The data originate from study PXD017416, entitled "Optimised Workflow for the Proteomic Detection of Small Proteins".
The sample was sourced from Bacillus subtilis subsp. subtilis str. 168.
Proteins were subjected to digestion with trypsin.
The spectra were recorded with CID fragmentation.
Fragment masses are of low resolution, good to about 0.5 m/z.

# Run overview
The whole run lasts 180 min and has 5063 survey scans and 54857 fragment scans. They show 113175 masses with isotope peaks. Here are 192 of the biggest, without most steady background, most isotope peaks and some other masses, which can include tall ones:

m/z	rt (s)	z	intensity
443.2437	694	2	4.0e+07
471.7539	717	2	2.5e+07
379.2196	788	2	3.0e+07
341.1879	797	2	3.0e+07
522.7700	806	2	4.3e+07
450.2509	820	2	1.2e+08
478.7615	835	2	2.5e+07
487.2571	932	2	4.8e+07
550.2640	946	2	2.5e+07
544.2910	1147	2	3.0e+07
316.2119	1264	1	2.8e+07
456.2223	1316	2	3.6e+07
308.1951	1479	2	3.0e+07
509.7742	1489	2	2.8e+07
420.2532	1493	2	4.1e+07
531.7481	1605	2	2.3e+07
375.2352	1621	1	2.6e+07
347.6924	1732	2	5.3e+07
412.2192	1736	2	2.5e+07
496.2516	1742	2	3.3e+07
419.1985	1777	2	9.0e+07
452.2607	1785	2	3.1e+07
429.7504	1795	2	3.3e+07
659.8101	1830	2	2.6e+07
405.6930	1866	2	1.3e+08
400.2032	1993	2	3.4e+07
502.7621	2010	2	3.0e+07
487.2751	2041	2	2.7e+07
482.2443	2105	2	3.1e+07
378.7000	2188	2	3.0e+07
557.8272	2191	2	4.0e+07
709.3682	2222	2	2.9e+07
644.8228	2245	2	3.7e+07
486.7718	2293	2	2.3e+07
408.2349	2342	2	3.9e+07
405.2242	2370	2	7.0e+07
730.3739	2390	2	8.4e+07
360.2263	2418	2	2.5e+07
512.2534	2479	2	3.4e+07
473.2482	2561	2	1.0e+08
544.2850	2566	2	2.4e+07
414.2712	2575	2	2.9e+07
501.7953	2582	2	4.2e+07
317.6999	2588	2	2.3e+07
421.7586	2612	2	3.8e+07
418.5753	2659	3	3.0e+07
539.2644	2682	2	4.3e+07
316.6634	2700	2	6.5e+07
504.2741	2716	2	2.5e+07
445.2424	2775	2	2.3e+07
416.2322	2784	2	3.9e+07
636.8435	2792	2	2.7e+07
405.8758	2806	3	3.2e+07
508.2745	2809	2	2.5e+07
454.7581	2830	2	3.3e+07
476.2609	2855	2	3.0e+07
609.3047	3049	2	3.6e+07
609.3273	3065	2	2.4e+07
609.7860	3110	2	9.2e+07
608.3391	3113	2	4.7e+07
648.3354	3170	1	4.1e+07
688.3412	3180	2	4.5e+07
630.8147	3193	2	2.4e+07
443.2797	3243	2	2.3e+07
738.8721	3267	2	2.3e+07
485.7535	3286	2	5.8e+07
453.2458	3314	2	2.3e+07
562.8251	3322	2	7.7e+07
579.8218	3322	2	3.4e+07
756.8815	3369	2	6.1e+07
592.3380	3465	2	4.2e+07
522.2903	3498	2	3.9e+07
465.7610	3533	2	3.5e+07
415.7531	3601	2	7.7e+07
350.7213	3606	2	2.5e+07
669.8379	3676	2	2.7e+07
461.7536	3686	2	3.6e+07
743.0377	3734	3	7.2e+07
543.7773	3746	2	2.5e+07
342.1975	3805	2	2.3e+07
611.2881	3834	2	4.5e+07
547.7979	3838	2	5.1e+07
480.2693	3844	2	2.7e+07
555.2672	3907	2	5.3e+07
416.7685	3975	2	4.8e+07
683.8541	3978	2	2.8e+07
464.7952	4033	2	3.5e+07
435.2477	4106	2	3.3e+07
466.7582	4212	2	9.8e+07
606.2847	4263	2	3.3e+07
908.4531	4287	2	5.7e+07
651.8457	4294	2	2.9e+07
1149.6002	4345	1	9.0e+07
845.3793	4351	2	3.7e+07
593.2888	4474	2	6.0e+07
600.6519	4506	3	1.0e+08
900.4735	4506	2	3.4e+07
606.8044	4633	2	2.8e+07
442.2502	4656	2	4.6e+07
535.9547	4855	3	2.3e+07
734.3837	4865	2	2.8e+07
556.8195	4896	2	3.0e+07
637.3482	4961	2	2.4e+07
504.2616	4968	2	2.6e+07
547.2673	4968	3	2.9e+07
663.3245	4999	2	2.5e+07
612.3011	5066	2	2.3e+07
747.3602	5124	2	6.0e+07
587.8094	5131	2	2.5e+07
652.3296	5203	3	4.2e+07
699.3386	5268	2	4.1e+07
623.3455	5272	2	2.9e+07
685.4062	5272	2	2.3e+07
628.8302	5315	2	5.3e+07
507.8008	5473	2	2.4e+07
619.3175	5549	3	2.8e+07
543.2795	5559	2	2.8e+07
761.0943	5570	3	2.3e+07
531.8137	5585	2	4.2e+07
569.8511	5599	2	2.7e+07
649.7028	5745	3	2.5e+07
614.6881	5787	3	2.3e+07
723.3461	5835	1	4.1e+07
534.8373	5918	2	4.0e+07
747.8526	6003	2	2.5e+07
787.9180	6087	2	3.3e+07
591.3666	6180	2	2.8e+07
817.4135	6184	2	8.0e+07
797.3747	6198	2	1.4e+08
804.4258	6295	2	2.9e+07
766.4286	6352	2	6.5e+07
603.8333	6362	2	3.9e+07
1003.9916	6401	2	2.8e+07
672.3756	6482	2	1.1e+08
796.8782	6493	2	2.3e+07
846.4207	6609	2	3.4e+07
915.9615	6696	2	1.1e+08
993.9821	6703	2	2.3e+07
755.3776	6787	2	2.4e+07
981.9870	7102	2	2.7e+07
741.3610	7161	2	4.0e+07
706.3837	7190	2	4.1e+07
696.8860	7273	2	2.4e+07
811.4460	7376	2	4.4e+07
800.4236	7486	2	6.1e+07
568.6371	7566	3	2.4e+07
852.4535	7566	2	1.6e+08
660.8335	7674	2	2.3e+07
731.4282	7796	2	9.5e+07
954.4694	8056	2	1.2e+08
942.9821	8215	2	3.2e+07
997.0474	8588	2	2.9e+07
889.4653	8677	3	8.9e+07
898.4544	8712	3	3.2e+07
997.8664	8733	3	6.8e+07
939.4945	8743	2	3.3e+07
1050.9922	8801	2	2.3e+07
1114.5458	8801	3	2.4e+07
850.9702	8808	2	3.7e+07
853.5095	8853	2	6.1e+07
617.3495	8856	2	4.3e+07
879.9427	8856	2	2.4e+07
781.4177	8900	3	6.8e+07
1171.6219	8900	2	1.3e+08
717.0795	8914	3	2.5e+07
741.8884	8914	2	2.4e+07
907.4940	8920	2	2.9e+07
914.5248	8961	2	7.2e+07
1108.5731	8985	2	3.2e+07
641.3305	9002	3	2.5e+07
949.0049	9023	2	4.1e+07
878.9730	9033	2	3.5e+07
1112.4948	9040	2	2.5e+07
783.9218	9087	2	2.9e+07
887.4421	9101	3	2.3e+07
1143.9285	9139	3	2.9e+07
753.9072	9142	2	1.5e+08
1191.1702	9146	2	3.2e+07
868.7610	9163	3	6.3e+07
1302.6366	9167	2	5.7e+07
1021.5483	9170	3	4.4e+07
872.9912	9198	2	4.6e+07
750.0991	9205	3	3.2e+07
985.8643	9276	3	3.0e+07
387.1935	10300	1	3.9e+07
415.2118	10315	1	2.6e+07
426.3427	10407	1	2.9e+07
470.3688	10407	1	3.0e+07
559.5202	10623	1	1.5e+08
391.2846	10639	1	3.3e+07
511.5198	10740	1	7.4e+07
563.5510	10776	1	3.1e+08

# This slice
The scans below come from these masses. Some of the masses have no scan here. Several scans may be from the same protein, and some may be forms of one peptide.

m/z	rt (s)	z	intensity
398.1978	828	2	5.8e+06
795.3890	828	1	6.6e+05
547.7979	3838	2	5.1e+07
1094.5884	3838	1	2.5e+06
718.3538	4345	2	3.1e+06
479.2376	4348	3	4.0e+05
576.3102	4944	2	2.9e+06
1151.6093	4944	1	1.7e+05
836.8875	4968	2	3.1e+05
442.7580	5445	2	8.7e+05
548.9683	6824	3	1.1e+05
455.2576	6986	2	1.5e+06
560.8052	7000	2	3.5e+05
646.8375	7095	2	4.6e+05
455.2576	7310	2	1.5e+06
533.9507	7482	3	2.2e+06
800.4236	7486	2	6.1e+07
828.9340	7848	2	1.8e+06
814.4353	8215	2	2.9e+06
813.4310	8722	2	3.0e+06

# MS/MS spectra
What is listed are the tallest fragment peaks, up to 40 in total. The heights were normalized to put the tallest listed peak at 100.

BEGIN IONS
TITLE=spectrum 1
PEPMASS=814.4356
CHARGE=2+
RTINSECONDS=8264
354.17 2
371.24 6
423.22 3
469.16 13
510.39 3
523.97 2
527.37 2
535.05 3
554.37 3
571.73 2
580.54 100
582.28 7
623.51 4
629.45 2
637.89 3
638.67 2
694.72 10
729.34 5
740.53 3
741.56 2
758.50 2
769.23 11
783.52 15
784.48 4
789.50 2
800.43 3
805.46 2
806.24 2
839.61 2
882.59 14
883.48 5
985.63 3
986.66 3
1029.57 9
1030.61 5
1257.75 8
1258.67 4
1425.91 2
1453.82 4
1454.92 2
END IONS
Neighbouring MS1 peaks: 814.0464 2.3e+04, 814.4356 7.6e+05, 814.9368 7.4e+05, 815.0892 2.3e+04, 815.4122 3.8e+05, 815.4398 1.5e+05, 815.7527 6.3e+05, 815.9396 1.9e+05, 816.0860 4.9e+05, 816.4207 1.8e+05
What it could be:
#1 (-17.03)-QELDLFVC(+57.02)LRPVR - very high, 99%
Matched peaks: {"371.24": "y3", "469.16": "b4", "510.39": "y4-NH3", "523.97": "y8^2", "527.37": "y4", "554.37": "a5", "580.54": "y9^2", "582.28": "b5", "623.51": "y5-NH3", "637.89": "y10^2", "694.72": "y11^2", "729.34": "b6", "783.52": "y6-NH3", "784.48": "y6-NH3 isotope", "805.46": "precursor-H2O^2", "882.59": "y7-NH3", "883.48": "y7-NH3 isotope", "1029.57": "y8-NH3", "1030.61": "y8-NH3 isotope", "1453.82": "b12", "1454.92": "b12 isotope"}

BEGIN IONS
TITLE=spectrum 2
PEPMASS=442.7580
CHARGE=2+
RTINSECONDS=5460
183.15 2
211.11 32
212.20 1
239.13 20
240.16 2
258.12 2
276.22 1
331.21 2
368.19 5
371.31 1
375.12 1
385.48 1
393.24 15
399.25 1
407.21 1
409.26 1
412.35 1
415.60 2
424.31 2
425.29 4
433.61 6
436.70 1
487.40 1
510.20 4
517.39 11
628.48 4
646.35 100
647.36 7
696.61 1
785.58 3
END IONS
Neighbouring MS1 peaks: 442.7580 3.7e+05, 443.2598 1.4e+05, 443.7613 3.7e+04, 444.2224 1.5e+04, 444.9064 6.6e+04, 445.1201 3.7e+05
What it could be: unassigned

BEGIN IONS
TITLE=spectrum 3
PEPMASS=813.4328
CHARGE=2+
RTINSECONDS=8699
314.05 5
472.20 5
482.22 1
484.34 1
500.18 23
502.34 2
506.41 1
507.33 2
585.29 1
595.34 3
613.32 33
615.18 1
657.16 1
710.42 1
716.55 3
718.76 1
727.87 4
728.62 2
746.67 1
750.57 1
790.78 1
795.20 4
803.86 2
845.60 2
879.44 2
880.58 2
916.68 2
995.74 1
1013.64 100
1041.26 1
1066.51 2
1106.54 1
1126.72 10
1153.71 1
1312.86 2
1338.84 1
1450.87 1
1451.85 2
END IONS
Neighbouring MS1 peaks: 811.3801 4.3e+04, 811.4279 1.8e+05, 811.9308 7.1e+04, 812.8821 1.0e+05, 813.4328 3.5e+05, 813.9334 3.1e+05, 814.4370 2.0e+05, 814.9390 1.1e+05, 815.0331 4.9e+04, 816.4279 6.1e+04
What it could be:
#1 (+26.02)-TGEWLPAETLDVIR - high, 85%
Matched peaks: {"314.05": "b3", "472.20": "a4", "500.18": "b4", "507.33": "y9^2", "595.34": "b5-H2O", "613.32": "b5", "716.55": "y6", "1013.64": "y9", "1126.72": "y10", "1451.85": "b13"}

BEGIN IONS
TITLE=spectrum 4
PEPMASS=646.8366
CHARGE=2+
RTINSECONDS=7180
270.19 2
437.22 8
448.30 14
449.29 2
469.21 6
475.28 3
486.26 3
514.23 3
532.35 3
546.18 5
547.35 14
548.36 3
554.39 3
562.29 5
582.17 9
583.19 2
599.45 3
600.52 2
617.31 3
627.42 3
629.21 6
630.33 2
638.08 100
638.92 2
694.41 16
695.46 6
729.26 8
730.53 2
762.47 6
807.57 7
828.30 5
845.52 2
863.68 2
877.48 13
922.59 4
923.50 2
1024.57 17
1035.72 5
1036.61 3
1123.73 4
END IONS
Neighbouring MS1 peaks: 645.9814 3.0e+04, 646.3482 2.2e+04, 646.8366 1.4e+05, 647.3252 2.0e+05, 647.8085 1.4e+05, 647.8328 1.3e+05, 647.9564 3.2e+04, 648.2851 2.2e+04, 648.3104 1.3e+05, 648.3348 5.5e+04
What it could be:
#1 QELDLFVC(+57.02)LR - very high, 99%
Matched peaks: {"270.19": "y2-H2O", "448.30": "y3", "449.29": "y3 isotope", "469.21": "b4-NH3", "486.26": "b4", "547.35": "y4", "548.36": "y4 isotope", "599.45": "b5", "638.08": "precursor-H2O^2", "694.41": "y5", "695.46": "y5 isotope", "807.57": "y6", "845.52": "b7", "922.59": "y7", "923.50": "y7 isotope", "1035.72": "y8", "1036.61": "y8 isotope"}

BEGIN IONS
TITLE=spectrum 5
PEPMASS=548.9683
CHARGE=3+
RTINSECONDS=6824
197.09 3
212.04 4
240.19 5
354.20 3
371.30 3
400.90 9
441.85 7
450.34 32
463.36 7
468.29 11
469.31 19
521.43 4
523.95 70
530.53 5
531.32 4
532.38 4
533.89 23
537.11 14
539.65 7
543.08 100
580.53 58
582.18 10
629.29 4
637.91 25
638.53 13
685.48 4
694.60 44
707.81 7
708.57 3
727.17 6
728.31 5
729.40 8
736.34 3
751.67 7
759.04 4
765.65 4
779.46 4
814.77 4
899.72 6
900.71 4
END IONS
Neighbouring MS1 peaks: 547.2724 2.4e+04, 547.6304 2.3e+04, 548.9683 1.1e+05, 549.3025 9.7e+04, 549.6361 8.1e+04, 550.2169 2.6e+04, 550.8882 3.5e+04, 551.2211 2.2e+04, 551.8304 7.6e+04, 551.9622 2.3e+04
Relative to scan 1, the neutral mass is about 17.03 Da heavier. Recurring here: scan 1's y8^2, y9^2 and y11^2.
What it could be:
#1 QELDLFVC(+57.02)LRPVR - very high, 99%
Matched peaks: {"240.19": "b2-H2O", "400.90": "y6^2", "450.34": "y7^2", "468.29": "b4-H2O", "469.31": "b4-NH3", "523.95": "y8^2", "543.08": "precursor-H2O^3", "580.53": "y9^2", "582.18": "b5-NH3", "637.91": "y10^2 or b10^2", "694.60": "y11^2", "759.04": "y12^2", "899.72": "y7", "900.71": "y7 isotope"}

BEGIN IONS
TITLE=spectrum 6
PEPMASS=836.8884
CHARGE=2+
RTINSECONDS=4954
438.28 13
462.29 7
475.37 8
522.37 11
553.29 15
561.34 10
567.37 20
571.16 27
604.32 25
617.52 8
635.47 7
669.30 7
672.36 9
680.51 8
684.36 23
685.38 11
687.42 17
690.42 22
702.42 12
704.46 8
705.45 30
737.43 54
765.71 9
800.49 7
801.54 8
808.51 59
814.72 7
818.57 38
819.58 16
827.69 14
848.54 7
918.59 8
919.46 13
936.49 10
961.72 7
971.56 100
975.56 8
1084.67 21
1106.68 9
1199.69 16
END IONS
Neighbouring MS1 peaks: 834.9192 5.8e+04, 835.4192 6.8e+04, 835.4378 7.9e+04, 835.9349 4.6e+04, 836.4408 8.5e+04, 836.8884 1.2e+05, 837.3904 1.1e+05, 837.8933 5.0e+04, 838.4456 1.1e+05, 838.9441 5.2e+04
What it could be:
#1 ENTEDIYAGIE(+57.02)YAK - very low, 35%
#2 ENTEDIYAGIEYAK(+57.02) - very low, 25%
The site of the modification is ambiguous.
Matched peaks for the leading candidate: {"561.34": "a5", "567.37": "y4", "680.51": "y5", "684.36": "b6-H2O", "702.42": "b6", "737.43": "y6", "808.51": "y7", "848.54": "b7-NH3", "918.59": "b8-H2O", "919.46": "b8-NH3", "936.49": "b8", "971.56": "y8", "975.56": "b9-H2O", "1084.67": "y9", "1106.68": "b10", "1199.69": "y10"}

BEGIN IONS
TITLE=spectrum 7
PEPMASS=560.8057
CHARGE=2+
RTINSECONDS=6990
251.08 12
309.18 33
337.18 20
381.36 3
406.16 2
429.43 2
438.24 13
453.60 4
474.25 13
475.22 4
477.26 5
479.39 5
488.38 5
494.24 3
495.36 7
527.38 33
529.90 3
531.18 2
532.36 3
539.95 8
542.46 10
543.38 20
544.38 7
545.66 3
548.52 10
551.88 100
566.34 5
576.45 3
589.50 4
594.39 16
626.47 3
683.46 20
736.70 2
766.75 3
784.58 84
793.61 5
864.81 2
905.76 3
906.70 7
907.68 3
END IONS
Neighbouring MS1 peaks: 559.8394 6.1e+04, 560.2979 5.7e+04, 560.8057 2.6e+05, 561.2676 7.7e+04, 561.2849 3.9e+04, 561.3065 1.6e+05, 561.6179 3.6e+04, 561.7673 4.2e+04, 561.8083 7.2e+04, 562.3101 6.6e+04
What it could be:
#1 (+26.02)-YFTGVPSPVK - very low, 35%
Matched peaks: {"309.18": "a2", "337.18": "b2", "438.24": "b3", "477.26": "b4-H2O", "495.36": "b4", "527.38": "y5", "551.88": "precursor-H2O^2", "566.34": "a5", "576.45": "b5-H2O", "594.39": "b5", "626.47": "y6", "683.46": "y7", "784.58": "y8"}

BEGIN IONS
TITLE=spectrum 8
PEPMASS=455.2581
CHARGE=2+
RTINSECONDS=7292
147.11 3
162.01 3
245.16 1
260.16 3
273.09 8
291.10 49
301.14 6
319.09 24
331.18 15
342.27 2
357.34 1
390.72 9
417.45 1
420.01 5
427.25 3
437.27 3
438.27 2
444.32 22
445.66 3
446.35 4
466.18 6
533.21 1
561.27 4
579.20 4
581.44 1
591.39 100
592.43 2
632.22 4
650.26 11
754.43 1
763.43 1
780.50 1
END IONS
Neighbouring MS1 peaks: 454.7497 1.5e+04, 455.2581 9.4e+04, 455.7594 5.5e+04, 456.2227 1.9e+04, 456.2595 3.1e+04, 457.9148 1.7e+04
What it could be:
#1 (+26.02)-EYFIAIK - moderate, 70%
Matched peaks: {"147.11": "y1", "260.16": "y2", "291.10": "a2", "301.14": "b2-H2O", "319.09": "b2", "331.18": "y3", "427.25": "y4-NH3", "444.32": "y4", "446.35": "precursor-H2O^2", "466.18": "b3", "561.27": "b4-H2O", "579.20": "b4", "591.39": "y5", "592.43": "y5 isotope", "632.22": "b5-H2O", "650.26": "b5", "763.43": "b6"}

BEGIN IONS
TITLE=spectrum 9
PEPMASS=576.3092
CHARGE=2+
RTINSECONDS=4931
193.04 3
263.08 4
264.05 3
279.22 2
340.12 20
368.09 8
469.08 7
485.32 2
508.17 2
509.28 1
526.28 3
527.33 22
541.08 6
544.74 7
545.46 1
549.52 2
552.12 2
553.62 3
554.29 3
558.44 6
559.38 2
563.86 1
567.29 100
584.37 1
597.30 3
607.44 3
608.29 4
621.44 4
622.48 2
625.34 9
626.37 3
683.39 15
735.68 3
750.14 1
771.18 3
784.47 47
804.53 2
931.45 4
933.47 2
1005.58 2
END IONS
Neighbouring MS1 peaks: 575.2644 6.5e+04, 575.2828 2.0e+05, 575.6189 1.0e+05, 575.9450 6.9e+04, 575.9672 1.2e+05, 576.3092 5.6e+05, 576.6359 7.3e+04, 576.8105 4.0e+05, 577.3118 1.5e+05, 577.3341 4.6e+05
What it could be:
#1 (+57.02)-YFTGVPSPVK - high, 85%
Matched peaks: {"193.04": "a1", "340.12": "a2", "368.09": "b2", "469.08": "b3", "508.17": "b4-H2O", "526.28": "b4", "527.33": "y5", "567.29": "precursor-H2O^2", "597.30": "a5", "607.44": "b5-H2O", "625.34": "b5", "683.39": "y7", "784.47": "y8", "931.45": "y9", "1005.58": "b9"}

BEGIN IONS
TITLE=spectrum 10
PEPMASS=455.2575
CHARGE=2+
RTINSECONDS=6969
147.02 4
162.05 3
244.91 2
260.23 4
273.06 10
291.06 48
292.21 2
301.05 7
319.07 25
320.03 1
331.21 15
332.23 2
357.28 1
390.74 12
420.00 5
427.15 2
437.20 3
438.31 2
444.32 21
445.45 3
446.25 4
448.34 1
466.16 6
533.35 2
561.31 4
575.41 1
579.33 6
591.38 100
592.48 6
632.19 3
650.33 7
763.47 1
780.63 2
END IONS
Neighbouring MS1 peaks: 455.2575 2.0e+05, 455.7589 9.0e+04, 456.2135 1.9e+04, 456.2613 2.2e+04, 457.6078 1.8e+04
What it could be: unassigned

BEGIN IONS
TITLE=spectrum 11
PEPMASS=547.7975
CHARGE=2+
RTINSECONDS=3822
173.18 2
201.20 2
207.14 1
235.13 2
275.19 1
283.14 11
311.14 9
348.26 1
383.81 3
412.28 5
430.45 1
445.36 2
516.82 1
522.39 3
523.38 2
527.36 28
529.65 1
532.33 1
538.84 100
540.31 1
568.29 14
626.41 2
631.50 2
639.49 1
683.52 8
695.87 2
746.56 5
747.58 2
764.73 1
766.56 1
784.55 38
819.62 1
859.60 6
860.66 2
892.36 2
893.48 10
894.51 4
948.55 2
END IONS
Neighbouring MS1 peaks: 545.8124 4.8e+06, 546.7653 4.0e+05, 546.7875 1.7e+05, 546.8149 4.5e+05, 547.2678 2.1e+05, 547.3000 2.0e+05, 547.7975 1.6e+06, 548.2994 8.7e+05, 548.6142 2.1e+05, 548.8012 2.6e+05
Against scan 9, this peptide measures about 57.02 Da lighter. Shared peaks include scan 9's y5, y7 and y8. Moved by the same mass: scan 9's b2 to 311.14, b5 to 568.29, b9 to 948.55.
What it could be:
#1 YFTGVPSPVK - very high, 99%
Matched peaks: {"283.14": "a2", "311.14": "b2", "383.81": "y8-H2O^2", "527.36": "y5", "538.84": "precursor-H2O^2", "568.29": "b5", "626.41": "y6", "683.52": "y7", "784.55": "y8", "948.55": "b9"}

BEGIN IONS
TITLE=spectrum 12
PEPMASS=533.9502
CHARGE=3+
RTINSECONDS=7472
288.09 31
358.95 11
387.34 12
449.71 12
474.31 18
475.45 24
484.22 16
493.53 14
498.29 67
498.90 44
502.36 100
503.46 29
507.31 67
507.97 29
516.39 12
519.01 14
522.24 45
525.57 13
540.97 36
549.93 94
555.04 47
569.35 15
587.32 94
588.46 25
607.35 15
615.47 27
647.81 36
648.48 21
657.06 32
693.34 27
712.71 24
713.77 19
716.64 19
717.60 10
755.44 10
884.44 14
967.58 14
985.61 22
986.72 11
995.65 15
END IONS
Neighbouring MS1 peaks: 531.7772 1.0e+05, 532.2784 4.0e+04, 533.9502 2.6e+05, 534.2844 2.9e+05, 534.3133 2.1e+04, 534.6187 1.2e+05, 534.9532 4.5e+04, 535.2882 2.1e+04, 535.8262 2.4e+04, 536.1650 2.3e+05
Compared with scan 3, the neutral mass is about 26.02 Da lighter. Shared peaks include that scan's y6 and y9^2. Moved by the same mass: that scan's b4 to 474.31, b5 to 587.32.
What it could be:
#1 TGEWLPAETLDVIR - very high, 99%
Matched peaks: {"288.09": "b3 or y2", "358.95": "y6^2", "387.34": "y3", "474.31": "b4", "484.22": "b9-H2O^2 or y4-H2O", "493.53": "b9^2", "502.36": "y4", "503.46": "y4 isotope", "507.31": "y9^2", "540.97": "b10-H2O^2", "549.93": "b10^2", "569.35": "b5-H2O", "587.32": "b5", "588.46": "b5 isotope", "607.35": "b11^2", "615.47": "y5", "647.81": "b12-H2O^2 or y11-H2O^2", "657.06": "y11^2 or b12^2", "716.64": "y6", "717.60": "y6 isotope", "755.44": "b7", "884.44": "b8", "967.58": "b9-H2O", "985.61": "b9", "986.72": "b9 isotope"}

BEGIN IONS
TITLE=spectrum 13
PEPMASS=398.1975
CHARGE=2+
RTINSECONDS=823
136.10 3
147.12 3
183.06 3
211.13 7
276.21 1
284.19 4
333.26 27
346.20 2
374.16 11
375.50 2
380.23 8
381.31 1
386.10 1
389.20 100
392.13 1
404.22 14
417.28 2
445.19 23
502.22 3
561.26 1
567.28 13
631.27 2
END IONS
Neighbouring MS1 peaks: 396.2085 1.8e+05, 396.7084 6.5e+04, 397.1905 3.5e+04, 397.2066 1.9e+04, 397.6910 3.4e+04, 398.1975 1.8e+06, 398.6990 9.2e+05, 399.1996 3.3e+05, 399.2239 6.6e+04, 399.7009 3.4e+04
What it could be:
#1 EVYAGEK - very high, 99%
Matched peaks: {"136.10": "Y immonium", "147.12": "y1", "211.13": "b2-H2O", "276.21": "y2", "284.19": "y5^2", "333.26": "y3", "374.16": "b3-H2O", "389.20": "precursor-H2O^2", "404.22": "y4", "445.19": "b4-H2O", "502.22": "b5-H2O", "567.28": "y5", "631.27": "b6-H2O"}

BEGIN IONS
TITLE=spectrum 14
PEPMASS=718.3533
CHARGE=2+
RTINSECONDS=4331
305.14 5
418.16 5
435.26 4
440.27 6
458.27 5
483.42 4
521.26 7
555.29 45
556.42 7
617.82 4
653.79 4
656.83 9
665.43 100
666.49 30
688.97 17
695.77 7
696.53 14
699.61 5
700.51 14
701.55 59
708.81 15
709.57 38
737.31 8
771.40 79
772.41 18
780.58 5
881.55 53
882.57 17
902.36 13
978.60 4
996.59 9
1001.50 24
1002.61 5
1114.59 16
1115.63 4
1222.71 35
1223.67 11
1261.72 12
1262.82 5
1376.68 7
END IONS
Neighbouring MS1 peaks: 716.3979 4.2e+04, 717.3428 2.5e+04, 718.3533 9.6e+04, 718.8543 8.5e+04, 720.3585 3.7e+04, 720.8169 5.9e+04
What it could be:
#1 (+57.02)-RPEDTDMVIFR - high, 85%
Matched peaks: {"305.14": "y2-NH3", "435.26": "y3", "440.27": "b3", "555.29": "b4", "556.42": "b4 isotope", "665.43": "y5", "666.49": "y5 isotope", "709.57": "precursor-H2O^2", "771.40": "b6", "772.41": "b6 isotope", "780.58": "y6", "881.55": "y7", "882.57": "y7 isotope", "902.36": "b7", "978.60": "y8-H2O", "996.59": "y8", "1001.50": "b8", "1002.61": "b8 isotope", "1114.59": "b9", "1115.63": "b9 isotope", "1222.71": "y10", "1223.67": "y10 isotope", "1261.72": "b10", "1262.82": "b10 isotope"}

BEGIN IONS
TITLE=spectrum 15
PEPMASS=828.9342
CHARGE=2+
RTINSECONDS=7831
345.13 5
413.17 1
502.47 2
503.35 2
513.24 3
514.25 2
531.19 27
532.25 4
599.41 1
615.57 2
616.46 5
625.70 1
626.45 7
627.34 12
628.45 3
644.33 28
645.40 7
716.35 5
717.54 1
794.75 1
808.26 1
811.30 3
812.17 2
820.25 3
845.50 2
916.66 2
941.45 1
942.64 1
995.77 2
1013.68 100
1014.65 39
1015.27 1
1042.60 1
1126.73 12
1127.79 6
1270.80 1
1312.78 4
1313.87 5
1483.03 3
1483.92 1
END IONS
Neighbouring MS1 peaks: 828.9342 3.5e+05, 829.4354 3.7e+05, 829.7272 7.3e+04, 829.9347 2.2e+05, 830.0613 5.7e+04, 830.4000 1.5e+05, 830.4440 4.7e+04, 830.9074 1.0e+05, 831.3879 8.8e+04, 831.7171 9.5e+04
Against scan 12, this peptide measures about 57.03 Da heavier. Shared peaks include that scan's y4, y5 and y6. Shifted by that mass: that scan's b4 to 531.19, b5 to 644.33, b9 to 1042.60.
What it could be:
#1 (+57.02)-TGEWLPAETLDVIR - moderate, 65%
#2 TGE(+57.02)WLPAETLDVIR - very low, 5%
The site of the modification is ambiguous.
Matched peaks for the leading candidate: {"345.13": "b3", "502.47": "y4", "503.35": "a4", "513.24": "b4-H2O", "531.19": "b4", "532.25": "b4 isotope", "615.57": "y5", "616.46": "a5", "626.45": "b5-H2O", "627.34": "b5-NH3", "628.45": "b5-NH3 isotope", "644.33": "b5", "645.40": "b5 isotope", "716.35": "y6", "717.54": "y6 isotope", "820.25": "precursor-H2O^2", "916.66": "y8", "1013.68": "y9", "1014.65": "y9 isotope", "1042.60": "b9", "1126.73": "y10", "1127.79": "y10 isotope", "1312.78": "y11", "1483.03": "b13", "1483.92": "b13 isotope"}

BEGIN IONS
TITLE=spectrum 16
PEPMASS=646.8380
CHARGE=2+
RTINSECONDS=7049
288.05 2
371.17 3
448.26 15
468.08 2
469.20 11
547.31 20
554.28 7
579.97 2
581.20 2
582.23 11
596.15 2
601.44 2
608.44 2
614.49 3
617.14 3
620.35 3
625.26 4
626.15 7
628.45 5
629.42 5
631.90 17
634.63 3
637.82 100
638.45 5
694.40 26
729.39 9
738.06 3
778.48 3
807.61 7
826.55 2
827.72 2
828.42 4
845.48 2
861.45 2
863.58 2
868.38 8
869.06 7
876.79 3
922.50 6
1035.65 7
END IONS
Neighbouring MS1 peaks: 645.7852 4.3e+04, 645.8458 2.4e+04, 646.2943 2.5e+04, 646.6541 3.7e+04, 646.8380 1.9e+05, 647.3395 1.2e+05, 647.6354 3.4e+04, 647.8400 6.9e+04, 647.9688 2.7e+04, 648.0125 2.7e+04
Same precursor as scan 4, but 2 min earlier. The peaks in common include scan 4's b7, y3, y4, y5, y6, y7 and y8.
What it could be:
#1 QELDLFVC(+57.02)LR - very high, 99%
Matched peaks: {"371.17": "b3", "448.26": "y3", "469.20": "b4-NH3", "547.31": "y4", "582.23": "b5-NH3", "637.82": "precursor-H2O^2", "694.40": "y5", "729.39": "b6-NH3", "807.61": "y6", "828.42": "b7-NH3", "845.48": "b7", "922.50": "y7", "1035.65": "y8"}

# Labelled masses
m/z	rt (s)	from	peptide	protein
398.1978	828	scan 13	EVYAGEK	icd
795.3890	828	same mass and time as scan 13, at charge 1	EVYAGEK	icd
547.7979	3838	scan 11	YFTGVPSPVK	icd
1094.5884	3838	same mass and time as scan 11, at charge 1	YFTGVPSPVK	icd
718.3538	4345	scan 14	(+57.02)-RPEDTDMVIFR	icd
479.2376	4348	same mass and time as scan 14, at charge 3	(+57.02)-RPEDTDMVIFR	icd
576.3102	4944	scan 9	(+57.02)-YFTGVPSPVK	icd
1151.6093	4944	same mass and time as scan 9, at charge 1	(+57.02)-YFTGVPSPVK	icd
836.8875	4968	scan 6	ENTEDIYAGIE(+57.02)YAK (only a guess)	icd, if the peptide is right
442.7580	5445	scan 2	unassigned	-
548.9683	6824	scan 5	QELDLFVC(+57.02)LRPVR	icd
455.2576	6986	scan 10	unassigned	-
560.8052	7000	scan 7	(+26.02)-YFTGVPSPVK (only a guess)	icd, if the peptide is right
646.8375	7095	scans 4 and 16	QELDLFVC(+57.02)LR	icd
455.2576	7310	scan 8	(+26.02)-EYFIAIK (uncertain)	icd, if the peptide is right
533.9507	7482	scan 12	TGEWLPAETLDVIR	icd
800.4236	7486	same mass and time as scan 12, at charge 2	TGEWLPAETLDVIR	icd
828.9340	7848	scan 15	(+57.02)-TGEWLPAETLDVIR (uncertain)	icd, if the peptide is right
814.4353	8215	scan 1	(-17.03)-QELDLFVC(+57.02)LRPVR	icd
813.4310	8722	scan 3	(+26.02)-TGEWLPAETLDVIR	icd

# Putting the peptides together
- Scans 1, 3, 4, 5, 9, 11, 12, 13, 14 and 16: 6 peptides of Isocitrate dehydrogenase [NADP] (icd, P39126). These scans cover residues 60-66, 71-84 and 111-144 of its 423 residues. Scans 6, 7, 8 and 15 may belong here too.